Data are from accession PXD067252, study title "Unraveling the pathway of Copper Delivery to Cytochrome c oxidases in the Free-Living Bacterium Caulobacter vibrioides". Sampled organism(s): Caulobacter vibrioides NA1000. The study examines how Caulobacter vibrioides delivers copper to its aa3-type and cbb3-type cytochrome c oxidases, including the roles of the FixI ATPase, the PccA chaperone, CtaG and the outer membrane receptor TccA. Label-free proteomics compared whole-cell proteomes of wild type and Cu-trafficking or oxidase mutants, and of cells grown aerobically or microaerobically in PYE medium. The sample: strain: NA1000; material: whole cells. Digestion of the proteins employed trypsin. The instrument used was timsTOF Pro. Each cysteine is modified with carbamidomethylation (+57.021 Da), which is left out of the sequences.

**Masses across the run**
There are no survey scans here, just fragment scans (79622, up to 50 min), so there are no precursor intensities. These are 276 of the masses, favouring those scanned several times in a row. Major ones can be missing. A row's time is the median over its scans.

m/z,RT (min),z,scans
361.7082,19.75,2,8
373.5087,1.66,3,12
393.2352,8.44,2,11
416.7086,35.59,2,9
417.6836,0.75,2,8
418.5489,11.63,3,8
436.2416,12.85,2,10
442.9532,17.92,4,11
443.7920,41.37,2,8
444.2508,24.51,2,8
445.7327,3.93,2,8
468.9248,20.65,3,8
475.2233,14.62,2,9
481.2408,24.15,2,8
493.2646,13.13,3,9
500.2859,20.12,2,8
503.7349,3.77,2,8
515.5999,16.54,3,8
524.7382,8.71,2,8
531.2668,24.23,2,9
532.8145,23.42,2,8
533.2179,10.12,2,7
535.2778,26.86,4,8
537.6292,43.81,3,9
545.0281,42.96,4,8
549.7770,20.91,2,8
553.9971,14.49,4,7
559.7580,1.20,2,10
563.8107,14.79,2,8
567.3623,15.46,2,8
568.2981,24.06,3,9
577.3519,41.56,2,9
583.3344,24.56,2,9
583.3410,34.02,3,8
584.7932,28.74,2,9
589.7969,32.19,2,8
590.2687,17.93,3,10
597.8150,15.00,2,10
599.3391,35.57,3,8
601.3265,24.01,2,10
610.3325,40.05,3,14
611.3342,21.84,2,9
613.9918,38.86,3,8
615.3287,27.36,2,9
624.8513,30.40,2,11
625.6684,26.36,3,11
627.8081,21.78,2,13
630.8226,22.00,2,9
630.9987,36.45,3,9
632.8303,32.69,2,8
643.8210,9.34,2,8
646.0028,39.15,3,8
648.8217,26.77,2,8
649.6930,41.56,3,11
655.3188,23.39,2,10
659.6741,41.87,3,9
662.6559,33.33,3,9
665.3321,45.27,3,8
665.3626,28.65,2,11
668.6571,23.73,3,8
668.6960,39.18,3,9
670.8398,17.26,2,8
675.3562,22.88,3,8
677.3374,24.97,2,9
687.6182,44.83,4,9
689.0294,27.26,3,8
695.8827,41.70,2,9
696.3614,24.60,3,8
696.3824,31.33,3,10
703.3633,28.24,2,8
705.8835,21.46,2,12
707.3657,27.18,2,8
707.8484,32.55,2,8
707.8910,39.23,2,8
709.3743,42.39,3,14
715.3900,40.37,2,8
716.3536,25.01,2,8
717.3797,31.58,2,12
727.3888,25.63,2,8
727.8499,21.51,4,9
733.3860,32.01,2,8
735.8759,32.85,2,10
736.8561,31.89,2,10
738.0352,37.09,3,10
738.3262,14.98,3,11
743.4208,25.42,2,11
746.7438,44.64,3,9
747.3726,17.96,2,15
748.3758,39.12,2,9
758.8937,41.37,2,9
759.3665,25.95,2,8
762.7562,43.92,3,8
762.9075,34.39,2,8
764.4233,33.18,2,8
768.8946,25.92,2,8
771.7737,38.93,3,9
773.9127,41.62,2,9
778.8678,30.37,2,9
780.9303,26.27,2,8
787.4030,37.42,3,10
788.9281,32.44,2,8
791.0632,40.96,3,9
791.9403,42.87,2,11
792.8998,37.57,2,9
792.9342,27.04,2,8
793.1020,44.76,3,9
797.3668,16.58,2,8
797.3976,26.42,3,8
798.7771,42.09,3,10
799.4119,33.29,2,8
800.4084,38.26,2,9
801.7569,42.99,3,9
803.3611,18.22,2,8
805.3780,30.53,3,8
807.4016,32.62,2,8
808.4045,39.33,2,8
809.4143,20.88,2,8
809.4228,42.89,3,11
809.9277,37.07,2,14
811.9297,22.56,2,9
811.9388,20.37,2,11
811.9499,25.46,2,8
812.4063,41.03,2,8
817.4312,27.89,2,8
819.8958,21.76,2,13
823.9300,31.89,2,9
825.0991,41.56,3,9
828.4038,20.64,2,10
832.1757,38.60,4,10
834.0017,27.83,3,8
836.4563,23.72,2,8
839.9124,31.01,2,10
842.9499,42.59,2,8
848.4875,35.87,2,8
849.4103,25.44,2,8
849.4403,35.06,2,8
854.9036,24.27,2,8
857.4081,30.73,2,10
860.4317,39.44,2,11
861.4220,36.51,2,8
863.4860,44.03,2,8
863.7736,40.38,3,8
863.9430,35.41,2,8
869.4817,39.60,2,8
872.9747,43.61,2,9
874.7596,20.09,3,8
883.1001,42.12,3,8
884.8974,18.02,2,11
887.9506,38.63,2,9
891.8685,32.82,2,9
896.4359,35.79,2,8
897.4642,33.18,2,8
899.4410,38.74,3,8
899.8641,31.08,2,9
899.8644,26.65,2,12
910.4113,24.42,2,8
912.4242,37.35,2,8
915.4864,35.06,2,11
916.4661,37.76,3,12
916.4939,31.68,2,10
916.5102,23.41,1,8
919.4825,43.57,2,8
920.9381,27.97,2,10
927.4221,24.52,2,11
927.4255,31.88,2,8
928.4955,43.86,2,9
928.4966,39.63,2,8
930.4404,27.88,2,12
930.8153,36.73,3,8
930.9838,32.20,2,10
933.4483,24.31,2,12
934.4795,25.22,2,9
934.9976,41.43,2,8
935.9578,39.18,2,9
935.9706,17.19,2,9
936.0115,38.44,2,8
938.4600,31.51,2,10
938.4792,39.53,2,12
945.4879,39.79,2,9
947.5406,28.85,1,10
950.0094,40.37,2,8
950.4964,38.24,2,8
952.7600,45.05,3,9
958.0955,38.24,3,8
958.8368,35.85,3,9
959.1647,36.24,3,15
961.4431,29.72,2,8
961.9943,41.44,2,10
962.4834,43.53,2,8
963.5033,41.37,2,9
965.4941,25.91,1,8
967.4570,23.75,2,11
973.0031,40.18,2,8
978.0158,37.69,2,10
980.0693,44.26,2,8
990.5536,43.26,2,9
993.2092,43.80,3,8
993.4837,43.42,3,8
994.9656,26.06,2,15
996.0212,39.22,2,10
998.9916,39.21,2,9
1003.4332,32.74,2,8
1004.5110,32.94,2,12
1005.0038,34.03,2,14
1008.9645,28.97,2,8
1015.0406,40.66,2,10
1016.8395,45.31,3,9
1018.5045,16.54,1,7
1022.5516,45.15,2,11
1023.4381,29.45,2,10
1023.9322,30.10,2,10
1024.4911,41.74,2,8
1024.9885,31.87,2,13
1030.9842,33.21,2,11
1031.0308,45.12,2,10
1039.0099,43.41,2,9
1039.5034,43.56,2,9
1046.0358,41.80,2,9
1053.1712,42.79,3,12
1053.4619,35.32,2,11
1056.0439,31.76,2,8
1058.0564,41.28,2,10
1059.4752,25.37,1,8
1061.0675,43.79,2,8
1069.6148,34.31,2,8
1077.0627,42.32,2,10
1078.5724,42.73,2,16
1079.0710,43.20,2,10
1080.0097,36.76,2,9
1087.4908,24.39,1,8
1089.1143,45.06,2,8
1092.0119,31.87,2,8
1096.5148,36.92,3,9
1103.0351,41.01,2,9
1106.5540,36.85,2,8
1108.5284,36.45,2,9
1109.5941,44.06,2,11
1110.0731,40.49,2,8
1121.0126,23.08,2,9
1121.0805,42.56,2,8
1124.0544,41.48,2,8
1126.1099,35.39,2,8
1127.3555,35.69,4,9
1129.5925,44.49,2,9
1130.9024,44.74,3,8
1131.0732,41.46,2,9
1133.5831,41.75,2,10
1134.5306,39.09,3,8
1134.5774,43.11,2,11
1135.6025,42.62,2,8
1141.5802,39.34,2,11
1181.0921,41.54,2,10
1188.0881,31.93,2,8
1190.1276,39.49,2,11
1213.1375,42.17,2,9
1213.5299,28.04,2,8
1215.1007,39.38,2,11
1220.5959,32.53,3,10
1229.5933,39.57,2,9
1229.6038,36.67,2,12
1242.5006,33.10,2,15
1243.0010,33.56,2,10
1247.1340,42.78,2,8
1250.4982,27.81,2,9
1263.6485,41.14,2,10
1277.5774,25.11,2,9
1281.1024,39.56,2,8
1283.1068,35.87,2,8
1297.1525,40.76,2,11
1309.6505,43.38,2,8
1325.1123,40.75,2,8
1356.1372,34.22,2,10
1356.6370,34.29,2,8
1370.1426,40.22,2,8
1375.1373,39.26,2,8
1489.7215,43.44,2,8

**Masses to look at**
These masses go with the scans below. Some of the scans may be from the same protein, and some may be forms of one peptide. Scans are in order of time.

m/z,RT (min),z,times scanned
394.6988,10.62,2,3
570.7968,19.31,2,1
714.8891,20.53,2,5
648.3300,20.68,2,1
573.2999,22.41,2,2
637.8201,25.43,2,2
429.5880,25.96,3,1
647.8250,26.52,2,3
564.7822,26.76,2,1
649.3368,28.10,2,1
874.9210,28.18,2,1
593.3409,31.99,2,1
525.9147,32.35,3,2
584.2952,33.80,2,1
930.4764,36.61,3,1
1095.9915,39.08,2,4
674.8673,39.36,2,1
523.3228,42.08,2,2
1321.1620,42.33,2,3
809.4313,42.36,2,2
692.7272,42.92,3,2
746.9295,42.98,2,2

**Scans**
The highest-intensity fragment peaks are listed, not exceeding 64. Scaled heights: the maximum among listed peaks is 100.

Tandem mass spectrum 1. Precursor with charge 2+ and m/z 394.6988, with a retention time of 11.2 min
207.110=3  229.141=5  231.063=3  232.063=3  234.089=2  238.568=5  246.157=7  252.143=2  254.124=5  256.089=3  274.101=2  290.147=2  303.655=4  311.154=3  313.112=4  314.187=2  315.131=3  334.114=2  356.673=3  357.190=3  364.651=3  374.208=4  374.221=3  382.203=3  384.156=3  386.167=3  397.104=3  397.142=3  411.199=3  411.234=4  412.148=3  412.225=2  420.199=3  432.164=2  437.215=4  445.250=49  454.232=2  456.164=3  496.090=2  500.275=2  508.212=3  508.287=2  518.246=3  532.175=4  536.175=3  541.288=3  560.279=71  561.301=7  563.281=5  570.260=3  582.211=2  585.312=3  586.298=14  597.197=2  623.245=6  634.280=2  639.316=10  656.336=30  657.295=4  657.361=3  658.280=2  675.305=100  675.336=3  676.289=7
Annotation:
246.157,y2
374.221,y3
445.250,y4
560.279,y5
675.305,y6
357.190,y3-NH3
657.295,y6-H2O
658.280,y6-NH3
231.063,int. DD
315.131,int. DAQ
386.167,int. DAQA
ID: IDDAQAR
Match confidence: 95%

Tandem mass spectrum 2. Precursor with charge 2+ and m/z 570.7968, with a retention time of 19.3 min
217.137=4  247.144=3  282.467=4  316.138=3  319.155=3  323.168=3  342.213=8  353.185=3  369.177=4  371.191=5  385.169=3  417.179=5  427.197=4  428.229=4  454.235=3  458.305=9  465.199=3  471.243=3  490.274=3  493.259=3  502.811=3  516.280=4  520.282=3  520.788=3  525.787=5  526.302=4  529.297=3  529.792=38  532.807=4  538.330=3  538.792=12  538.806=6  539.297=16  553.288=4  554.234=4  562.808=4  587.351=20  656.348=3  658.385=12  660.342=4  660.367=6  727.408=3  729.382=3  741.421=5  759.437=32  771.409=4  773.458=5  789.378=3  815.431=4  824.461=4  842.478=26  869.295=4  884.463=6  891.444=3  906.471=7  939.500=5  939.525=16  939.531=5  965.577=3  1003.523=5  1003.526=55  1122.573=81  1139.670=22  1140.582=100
Annotation:
458.305,y4
587.351,y5
658.385,y6
759.437,y7
906.471,y8
1003.523,y9
554.234,b5
427.197,b8 2+
342.213,y3-NH3
741.421,y7-H2O
842.478,y8-CH4SO
939.525,y9-CH4SO
493.259,y9-H2O 2+
538.792,precursor-CH4SO 2+
1140.582,precursor
539.297,precursor-CH4SO 2+ isotope
ID: HPM(ox)TAEVALR
Match confidence: 99%

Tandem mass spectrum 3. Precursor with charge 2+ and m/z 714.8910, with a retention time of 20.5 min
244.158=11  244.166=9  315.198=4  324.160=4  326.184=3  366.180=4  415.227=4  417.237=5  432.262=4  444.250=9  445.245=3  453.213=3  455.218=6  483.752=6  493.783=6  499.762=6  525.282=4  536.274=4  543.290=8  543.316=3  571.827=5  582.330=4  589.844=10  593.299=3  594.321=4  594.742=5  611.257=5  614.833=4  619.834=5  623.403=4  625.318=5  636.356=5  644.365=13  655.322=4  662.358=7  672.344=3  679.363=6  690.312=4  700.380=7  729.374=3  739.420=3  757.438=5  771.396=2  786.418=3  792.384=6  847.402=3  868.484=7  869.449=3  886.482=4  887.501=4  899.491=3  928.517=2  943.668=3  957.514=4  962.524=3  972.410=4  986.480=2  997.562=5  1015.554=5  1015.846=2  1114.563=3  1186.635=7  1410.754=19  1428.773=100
Annotation:
244.166,y2
315.198,y3
444.250,y4
543.316,y5
644.365,y6
757.438,y7
886.482,y8
571.827,y10 2+
679.363,y12 2+
415.227,b4
543.290,b5
672.344,b6
1114.563,b10
593.299,b11 2+
868.484,y8-H2O
525.282,b5-H2O
869.449,b8-NH3
1428.773,precursor
ID: ASQKQEITVEAPK
Match confidence: 99%

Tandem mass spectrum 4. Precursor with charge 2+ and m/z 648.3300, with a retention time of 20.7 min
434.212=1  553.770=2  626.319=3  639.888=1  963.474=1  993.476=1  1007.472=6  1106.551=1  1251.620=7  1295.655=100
Annotation:
434.212,y3
993.476,b9
1007.472,y8-NH3
1106.551,y9-NH3
553.770,y9-NH3 2+
1295.655,precursor
ID: TAVGDRYVMQR
Match confidence: 60%

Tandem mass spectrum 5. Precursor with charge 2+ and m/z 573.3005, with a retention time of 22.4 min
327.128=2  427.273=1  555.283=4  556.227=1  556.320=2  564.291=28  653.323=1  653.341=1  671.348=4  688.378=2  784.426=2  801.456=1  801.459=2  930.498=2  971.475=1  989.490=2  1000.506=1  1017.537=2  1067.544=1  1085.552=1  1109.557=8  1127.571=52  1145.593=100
Annotation:
688.378,y5
801.459,y6
930.498,y7
1017.537,y8
971.475,b8
427.273,y3-NH3
556.320,y4-NH3
671.348,y5-NH3
784.426,y6-NH3
1000.506,y8-NH3
327.128,b3-H2O
556.227,b5-NH3
564.291,precursor-H2O 2+
1145.593,precursor
ID: QSELDELRR
Match confidence: 99%

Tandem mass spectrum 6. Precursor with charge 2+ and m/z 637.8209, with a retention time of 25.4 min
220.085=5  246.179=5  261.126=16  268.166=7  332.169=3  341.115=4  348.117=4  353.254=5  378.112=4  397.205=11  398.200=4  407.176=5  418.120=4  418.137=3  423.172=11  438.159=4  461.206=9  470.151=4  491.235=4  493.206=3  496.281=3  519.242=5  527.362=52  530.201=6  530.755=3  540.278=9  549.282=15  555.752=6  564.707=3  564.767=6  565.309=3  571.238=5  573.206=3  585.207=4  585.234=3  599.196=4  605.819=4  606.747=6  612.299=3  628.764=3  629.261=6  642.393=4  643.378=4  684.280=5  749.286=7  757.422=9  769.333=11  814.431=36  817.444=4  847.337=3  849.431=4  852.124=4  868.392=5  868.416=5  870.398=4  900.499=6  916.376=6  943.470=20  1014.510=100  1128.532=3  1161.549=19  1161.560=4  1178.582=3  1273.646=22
Annotation:
246.179,y2
527.362,y5
642.393,y6
757.422,y7
814.431,y8
943.470,y9
1014.510,y10
1161.549,y11
261.126,b2
332.169,b3
461.206,b4
916.376,b9
1128.532,b11
268.166,b3-CH4SO
605.819,precursor-CH4SO 2+
ID: IM(ox)AEGDDPALVK
Match confidence: 99%

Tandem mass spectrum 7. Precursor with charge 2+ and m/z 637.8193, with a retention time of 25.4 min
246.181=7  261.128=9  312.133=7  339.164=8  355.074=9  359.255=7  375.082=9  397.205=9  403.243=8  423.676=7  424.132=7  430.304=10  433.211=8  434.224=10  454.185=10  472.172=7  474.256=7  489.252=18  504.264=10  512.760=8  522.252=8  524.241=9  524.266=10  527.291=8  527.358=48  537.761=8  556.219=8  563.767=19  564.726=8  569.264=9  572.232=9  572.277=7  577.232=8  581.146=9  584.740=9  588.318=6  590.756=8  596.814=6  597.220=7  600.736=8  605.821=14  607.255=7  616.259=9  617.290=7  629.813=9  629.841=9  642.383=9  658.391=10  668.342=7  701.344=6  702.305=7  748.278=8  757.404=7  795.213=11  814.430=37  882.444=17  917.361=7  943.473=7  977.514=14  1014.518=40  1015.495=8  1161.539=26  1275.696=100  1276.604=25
Same precursor as scan 6 and at about the same time. Recurring here: that scan's y2, y5, y6, y7, y8, y9, y10 and y11.
Annotation:
246.181,y2
430.304,y4
527.358,y5
642.383,y6
757.404,y7
814.430,y8
943.473,y9
1014.518,y10
1161.539,y11
261.128,b2
748.278,b7
572.277,y11-H2O 2+
605.821,precursor-CH4SO 2+
ID: IM(ox)AEGDDPALVK
Match confidence: 99%

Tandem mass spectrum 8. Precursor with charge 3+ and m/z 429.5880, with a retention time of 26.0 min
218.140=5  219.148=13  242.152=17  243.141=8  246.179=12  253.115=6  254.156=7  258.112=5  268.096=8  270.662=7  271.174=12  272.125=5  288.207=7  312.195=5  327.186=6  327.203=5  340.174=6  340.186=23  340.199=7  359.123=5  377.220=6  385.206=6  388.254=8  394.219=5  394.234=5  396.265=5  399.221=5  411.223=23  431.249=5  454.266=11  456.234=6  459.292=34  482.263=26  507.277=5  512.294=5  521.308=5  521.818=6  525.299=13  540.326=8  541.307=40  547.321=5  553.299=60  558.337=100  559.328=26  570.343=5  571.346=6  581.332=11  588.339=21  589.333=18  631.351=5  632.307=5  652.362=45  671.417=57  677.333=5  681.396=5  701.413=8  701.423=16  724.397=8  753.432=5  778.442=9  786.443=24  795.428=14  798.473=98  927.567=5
Annotation:
246.179,y2
388.254,y4
459.292,y5
588.339,y6
701.423,y7
798.473,y8
570.343,y12 2+
681.396,b7-H2O
512.294,b11-H2O 2+
219.148,a2
242.152,int. AAV
272.125,int. EAA
340.186,int. PLE
340.199,int. GGKP
385.206,int. LEAA
411.223,int. PLEA
482.263,int. PLEAA
553.299,int. PLEAAA
ID: FVGGKPLEAAAVK
Match confidence: 99%

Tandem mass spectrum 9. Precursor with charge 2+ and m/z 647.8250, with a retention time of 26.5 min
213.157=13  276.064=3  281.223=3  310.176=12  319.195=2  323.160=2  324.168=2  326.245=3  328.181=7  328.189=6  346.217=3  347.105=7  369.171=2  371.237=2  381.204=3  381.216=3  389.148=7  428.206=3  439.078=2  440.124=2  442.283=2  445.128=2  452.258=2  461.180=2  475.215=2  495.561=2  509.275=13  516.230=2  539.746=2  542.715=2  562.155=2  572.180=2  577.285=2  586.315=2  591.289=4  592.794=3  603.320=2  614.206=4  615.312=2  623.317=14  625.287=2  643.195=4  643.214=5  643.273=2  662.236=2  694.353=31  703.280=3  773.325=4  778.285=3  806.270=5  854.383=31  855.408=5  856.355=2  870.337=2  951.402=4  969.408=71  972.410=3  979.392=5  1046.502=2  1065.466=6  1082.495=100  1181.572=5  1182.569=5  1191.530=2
Annotation:
310.176,y2
381.216,y3
452.258,y4
509.275,y5
623.317,y6
694.353,y7
854.383,y8
969.408,y9
1082.495,y10
1181.572,y11
591.289,y11 2+
213.157,b2
326.245,b3
951.402,y9-H2O
1065.466,y10-NH3
276.064,int. DC
328.189,int. VID
347.105,int. DCA
389.148,int. IDC
1182.569,y11 isotope
ID: IVIDCANGAAYK
Match confidence: 99%

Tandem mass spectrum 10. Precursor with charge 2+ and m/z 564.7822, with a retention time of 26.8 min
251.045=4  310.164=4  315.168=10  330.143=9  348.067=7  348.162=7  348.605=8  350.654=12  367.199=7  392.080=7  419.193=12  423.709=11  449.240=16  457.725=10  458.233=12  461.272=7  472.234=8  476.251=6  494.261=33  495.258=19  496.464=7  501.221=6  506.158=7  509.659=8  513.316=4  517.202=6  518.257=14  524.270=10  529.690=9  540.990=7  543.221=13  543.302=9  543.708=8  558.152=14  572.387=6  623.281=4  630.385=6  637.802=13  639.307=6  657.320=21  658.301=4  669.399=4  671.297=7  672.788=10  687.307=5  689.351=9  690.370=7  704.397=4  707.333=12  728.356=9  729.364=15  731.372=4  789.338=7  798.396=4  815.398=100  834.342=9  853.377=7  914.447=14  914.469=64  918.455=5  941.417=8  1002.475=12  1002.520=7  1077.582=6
Annotation:
494.261,y4
657.320,y5
728.356,y6
815.398,y7
914.469,y8
472.234,b5
476.251,y4-H2O
639.307,y5-H2O
419.193,int. SAYP
ID: DVVSAYPSYK
Match confidence: 99%

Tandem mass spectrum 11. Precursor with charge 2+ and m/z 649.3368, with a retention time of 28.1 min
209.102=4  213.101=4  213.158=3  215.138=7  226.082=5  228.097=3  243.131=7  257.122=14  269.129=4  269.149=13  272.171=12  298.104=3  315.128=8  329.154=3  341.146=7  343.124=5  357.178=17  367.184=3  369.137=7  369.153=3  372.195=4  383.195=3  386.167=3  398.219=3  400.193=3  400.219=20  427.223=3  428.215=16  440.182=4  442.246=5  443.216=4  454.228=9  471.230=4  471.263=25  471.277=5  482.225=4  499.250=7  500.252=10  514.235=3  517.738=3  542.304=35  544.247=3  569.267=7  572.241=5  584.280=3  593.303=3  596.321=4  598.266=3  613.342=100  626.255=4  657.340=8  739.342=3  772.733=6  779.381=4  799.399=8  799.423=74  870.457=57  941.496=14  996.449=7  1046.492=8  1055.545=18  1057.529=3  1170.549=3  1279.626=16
Annotation:
272.171,y2
471.263,y4
542.304,y5
613.342,y6
799.423,y7
400.219,y7 2+
870.457,y8
941.496,y9
1055.545,y10
243.131,b2
357.178,b3
428.215,b4
499.250,b5
596.321,y6-NH3
427.223,y8-NH3 2+
584.280,y11-NH3 2+
482.225,b5-NH3
739.342,b7-NH3
215.138,a2
257.122,int. NAA
315.128,int. ENA
386.167,int. ENAA
ID: LENAAWAAAQPR
Match confidence: 99%

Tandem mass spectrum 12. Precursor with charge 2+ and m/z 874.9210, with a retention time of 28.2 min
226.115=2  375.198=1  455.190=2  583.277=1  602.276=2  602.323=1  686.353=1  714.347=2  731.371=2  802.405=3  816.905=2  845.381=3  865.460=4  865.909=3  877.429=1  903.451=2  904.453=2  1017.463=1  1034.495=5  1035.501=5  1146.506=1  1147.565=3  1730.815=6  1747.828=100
Annotation: none made
ID: none found
Seems to contain ions of: DDKNQIMTAEGAVEAR/2 at m/z 874.42, with y3 375.198, y6 602.323, b6 714.347, y7 731.371, y8 802.405, b7 845.381, y9 903.451, b9 1017.463, y10 1034.495, b10 1146.506

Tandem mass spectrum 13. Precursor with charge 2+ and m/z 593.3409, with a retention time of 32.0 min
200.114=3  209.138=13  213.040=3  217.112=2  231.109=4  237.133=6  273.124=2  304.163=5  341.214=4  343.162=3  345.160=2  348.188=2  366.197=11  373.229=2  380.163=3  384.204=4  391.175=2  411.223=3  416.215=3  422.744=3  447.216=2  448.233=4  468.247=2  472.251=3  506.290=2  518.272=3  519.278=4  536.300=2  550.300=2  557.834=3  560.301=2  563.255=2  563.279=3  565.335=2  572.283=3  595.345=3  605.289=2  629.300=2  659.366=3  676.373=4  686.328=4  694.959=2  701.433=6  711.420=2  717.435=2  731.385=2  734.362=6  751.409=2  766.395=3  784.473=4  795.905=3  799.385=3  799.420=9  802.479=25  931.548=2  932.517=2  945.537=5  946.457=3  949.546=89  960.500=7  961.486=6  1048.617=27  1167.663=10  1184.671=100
Annotation:
701.433,y6
802.479,y7
949.546,y8
1048.617,y9
237.133,b2
384.204,b3
572.283,b5
686.328,b6
799.420,b7
506.290,b9 2+
784.473,y7-H2O
931.548,y8-H2O
932.517,y8-NH3
366.197,b3-H2O
448.233,b8-NH3 2+
209.138,a2
416.215,int. TSNL
ID: HVFTSNLLVR
Match confidence: 99%

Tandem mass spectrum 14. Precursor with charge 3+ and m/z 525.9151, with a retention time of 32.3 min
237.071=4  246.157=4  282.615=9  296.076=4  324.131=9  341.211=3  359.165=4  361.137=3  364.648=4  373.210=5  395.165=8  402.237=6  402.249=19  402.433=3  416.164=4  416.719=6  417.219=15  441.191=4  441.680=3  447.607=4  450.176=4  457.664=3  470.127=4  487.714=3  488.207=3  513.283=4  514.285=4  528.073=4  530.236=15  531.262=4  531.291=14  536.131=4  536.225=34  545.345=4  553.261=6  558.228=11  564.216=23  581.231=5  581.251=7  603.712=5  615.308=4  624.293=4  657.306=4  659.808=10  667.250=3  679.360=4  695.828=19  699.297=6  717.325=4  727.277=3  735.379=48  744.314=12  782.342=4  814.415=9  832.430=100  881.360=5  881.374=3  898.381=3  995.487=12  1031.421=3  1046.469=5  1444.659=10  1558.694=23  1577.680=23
Annotation:
246.157,y2
402.249,y4
531.291,y5
735.379,y7
832.430,y8
416.719,y8 2+
995.487,y9
624.293,y11 2+
659.808,y12 2+
581.251,b5
744.314,b6
898.381,b8
513.283,y5-H2O
814.415,y8-H2O
324.131,int. ADH
395.165,int. AADH
ID: WAADHYPGFEGVAR
Match confidence: 99%

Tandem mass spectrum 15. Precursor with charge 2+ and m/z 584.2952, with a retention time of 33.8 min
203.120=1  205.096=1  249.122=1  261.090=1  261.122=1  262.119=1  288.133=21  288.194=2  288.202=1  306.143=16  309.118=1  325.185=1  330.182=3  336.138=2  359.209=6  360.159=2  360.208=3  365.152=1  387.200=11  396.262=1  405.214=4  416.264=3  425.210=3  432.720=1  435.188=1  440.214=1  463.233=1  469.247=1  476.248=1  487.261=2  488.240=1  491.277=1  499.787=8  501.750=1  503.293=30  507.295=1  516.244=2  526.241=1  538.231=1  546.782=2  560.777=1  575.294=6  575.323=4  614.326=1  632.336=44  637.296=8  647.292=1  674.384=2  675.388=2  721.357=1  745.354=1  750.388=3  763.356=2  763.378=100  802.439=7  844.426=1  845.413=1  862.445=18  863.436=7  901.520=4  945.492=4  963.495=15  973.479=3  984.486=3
Annotation:
288.202,y2
416.264,y3
503.293,y4
632.336,y5
763.378,y6
862.445,y7
963.495,y8
205.096,b2
306.143,b3
405.214,b4
614.326,y5-H2O
844.426,y7-H2O
845.413,y7-NH3
945.492,y8-H2O
546.782,y9-H2O 2+
288.133,b3-H2O
387.200,b4-H2O
647.292,b6-H2O
575.294,precursor-H2O 2+
249.122,int. FT
261.090,int. ME
360.159,int. VME
ID: GFTVMESQLR
Match confidence: 99%

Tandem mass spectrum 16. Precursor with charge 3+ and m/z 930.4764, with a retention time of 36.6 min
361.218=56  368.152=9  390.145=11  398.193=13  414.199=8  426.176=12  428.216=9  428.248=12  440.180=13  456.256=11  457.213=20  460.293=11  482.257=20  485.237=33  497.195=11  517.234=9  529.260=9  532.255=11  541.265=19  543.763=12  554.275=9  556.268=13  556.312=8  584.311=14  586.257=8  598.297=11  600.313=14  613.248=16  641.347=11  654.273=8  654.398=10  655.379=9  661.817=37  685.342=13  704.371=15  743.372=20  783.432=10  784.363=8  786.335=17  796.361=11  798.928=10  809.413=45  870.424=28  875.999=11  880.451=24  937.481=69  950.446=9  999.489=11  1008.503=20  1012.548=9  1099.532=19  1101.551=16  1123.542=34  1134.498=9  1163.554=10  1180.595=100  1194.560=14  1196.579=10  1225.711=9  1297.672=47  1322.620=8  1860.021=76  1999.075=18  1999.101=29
Annotation:
361.218,y3
460.293,y4
809.413,y7
880.451,y8
937.481,y9
1008.503,y10
1123.542,y11
1194.560,y12
1322.620,y13
661.817,y13 2+
685.342,b8
870.424,b11
1099.532,b13
1297.672,b15
1180.595,b14-H2O
428.248,int. QTVV
ID: VIGGEATGGAGQTVVVAQADAGADYAVVSR
Match confidence: 90%

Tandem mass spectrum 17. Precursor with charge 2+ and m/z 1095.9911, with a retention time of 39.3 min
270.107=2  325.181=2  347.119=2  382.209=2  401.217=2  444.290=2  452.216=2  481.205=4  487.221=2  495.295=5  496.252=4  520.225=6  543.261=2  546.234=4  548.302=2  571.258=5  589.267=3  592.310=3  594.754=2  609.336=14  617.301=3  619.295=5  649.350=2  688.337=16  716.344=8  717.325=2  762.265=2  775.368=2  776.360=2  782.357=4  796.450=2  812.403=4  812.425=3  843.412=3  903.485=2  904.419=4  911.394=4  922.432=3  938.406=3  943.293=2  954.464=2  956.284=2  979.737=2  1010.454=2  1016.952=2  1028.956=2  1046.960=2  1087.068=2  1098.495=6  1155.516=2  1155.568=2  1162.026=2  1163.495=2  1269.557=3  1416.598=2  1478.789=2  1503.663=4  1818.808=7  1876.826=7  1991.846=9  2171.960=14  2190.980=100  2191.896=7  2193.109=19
Annotation: none made
ID: unassigned
Seems to contain ions of: VTDGPFASFNGSVEYVDEEK/2 at m/z 1095.50, with y4 520.225, y5 619.295, b8 775.368, y6 782.357, y7 911.394, b9 922.432

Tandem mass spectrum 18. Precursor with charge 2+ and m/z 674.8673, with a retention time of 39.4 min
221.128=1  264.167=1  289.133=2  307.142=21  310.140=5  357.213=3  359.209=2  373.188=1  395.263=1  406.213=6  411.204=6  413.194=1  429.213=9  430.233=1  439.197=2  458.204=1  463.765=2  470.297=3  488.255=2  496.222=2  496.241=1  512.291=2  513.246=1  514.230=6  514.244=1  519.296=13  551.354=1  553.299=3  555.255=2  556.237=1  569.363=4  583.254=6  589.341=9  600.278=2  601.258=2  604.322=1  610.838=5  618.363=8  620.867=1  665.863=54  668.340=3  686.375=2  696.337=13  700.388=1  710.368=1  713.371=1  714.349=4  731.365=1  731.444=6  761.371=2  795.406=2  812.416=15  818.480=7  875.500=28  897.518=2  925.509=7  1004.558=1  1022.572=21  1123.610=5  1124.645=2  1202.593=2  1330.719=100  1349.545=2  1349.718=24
Annotation:
307.142,y2
406.213,y3
519.296,y4
618.363,y5
731.444,y6
818.480,y7
875.500,y8
1022.572,y9
1123.610,y10
610.838,y11 2+
731.365,b7
289.133,y2-H2O
1004.558,y9-H2O
553.299,y10-H2O 2+
310.140,b3-NH3
513.246,b5-H2O
514.230,b5-NH3
600.278,b6-H2O
601.258,b6-NH3
713.371,b7-H2O
714.349,b7-NH3
812.416,b8-H2O
925.509,b9-H2O
665.863,precursor-H2O 2+
357.213,int. GSLV
373.188,int. LVC
ID: QPTFGSLVLVCK
Match confidence: 99%

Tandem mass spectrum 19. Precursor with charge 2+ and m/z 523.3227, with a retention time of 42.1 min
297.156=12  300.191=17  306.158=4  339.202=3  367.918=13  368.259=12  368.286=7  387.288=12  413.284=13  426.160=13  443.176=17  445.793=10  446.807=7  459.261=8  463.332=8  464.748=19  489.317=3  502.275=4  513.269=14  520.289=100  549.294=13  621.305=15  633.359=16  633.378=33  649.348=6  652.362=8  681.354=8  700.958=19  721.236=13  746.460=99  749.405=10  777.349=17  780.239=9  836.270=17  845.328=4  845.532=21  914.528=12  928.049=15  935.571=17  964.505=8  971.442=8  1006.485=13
Annotation:
520.289,y4
633.378,y5
746.460,y6
845.532,y7
300.191,b3
413.284,b4
502.275,y4-H2O
459.261,int. IPTF
ID: LSVLIPTFR
Match confidence: 99%

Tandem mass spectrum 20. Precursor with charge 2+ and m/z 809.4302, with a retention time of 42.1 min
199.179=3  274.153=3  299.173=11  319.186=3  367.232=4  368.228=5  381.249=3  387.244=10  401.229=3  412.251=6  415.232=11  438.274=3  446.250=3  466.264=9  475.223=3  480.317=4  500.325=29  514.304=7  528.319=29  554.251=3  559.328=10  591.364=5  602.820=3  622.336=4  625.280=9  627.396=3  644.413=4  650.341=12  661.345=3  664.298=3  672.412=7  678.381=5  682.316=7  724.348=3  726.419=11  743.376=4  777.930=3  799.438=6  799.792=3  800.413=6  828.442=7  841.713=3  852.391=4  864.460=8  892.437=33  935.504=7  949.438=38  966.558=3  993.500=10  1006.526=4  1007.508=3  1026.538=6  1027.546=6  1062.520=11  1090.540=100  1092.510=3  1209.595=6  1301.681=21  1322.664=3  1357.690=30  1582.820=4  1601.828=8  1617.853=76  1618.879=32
Annotation:
625.280,y5
724.348,y6
892.437,y8
1090.540,y10
1357.690,y13
415.232,b4
528.319,b5
726.419,b7
828.442,y8-CH4SO
1026.538,y10-CH4SO
500.325,a5
1617.853,precursor
466.264,int. PTPAV
1027.546,y10-CH4SO isotope
ID: LFGPLPTPAVAMM(ox)TR
Match confidence: 50%
Not ruled out: LFGPLPTPAVAM(ox)MTR, probability 45%

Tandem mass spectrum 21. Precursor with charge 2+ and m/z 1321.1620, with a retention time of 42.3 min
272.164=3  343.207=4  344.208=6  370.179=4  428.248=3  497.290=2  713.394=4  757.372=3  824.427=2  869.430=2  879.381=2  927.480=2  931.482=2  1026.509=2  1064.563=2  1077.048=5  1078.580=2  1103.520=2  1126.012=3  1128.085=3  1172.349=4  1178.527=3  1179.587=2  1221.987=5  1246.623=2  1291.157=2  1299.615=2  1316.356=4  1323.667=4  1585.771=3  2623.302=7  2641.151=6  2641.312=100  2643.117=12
Annotation:
343.207,y3
713.394,y7
1585.771,y15
1128.085,y21 2+
757.372,b7
927.480,b9
824.427,y8-NH3
2641.312,precursor
ID: LSDAQELGIEALM(ox)DQGLQEGLAAPR
Match confidence: 90%

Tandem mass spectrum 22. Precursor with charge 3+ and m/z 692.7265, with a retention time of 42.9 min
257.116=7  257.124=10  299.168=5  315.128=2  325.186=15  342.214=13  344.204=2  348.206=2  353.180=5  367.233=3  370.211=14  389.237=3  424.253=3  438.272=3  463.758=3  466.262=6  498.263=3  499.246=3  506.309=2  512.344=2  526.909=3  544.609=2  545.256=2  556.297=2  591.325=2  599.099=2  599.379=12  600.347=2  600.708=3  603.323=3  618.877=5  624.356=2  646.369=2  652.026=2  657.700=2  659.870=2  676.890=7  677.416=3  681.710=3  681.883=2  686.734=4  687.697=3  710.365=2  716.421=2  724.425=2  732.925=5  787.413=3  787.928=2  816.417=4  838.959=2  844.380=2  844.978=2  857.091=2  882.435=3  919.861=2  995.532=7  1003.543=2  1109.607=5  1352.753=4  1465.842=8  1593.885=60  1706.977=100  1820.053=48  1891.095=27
Annotation:
389.237,y3
599.379,y5
618.877,y11 2+
732.925,y13 2+
1593.885,y14
1706.977,y15
1820.053,y16
1891.095,y17
257.124,b3
370.211,b4
787.928,b15 2+
724.425,y13-NH3 2+
844.978,y15-H2O 2+
353.180,b4-NH3
466.262,b5-NH3
342.214,a4
686.734,precursor-H2O 3+
ID: ANALIELDRPAEALPLLEK
Match confidence: 99%

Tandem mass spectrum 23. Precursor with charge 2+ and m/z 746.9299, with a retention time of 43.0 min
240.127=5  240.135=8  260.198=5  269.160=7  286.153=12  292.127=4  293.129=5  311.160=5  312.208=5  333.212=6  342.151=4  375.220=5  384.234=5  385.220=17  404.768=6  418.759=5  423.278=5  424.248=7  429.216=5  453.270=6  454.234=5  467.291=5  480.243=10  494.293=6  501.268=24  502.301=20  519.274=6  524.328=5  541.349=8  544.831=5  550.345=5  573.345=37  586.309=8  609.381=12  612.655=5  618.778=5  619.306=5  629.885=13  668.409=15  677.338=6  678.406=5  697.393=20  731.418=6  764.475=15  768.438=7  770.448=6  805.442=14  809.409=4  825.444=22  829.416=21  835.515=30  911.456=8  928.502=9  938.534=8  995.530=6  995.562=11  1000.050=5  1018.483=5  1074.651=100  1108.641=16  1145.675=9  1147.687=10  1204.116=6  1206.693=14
Annotation:
501.268,y5
697.393,y7
768.438,y8
825.444,y9
938.534,y10
995.562,y11
1108.641,y12
286.153,b2
385.220,b3
668.409,b6
480.243,int. PVPAD
ID: VWVLGIGAPVPADAK
Match confidence: 99%

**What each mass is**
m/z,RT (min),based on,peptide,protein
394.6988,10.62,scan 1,IDDAQAR,glmM
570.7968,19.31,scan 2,HPM(ox)TAEVALR,glmM
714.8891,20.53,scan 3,ASQKQEITVEAPK,tatB
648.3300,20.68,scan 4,TAVGDRYVMQR (uncertain),"glmM, if the peptide is right"
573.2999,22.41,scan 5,QSELDELRR,tatB
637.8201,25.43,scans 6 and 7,IM(ox)AEGDDPALVK,glmM
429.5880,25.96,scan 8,FVGGKPLEAAAVK,glmM
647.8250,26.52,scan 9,IVIDCANGAAYK,glmM
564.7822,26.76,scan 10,DVVSAYPSYK,hfsG
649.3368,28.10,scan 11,LENAAWAAAQPR,hfsG
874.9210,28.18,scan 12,unlabelled,-
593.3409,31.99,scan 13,HVFTSNLLVR,hfsG
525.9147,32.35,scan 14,WAADHYPGFEGVAR,Integral membrane protein (A0A0H3C5M9)
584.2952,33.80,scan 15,GFTVMESQLR,CC_3221
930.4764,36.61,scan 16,VIGGEATGGAGQTVVVAQADAGADYAVVSR,CC_3221
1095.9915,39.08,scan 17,unlabelled,-
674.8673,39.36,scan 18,QPTFGSLVLVCK,Histidine triad (HIT) hydrolase (A0A0H3C7E5)
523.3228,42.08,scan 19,LSVLIPTFR,hfsG
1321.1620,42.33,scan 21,LSDAQELGIEALM(ox)DQGLQEGLAAPR,glmM
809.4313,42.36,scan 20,LFGPLPTPAVAMM(ox)TR (site uncertain),glmM
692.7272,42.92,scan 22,ANALIELDRPAEALPLLEK,Integral membrane protein (A0A0H3C5M9)
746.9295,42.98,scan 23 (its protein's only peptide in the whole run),VWVLGIGAPVPADAK,GumN superfamily protein (A0A0H3C655) (rests on one peptide)

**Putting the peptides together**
- Scans 1, 2, 6, 7, 8, 9, 20 and 21: 7 peptides of Phosphoglucosamine mutase (glmM, B8GXK7). These scans cover residues 19-28, 77-91, 123-147, 155-161, 181-192, 383-395 and 424-435 of its 448 residues. Scan 4 may belong here too.
- Scans 3 and 5: 2 peptides of Sec-independent protein translocase protein TatB (tatB, B8GX56). These scans cover residues 57-65 and 166-178 of its 200 residues.
- Scans 10, 11, 13 and 19: 4 peptides of Glycosyltransferase hfsG (hfsG, A0A0H3C998). These scans cover residues 10-30, 172-181 and 252-261 of its 309 residues.
- Scans 14 and 22: 2 peptides of Integral membrane protein (CCNA_00516, A0A0H3C5M9). These scans cover residues 134-152 and 188-201 of its 249 residues.
- Scans 15 and 16: 2 peptides of Uncharacterized isomerase CC_3221 (CC_3221, Q9A3I3). These scans cover residues 169-198 and 260-269 of its 275 residues.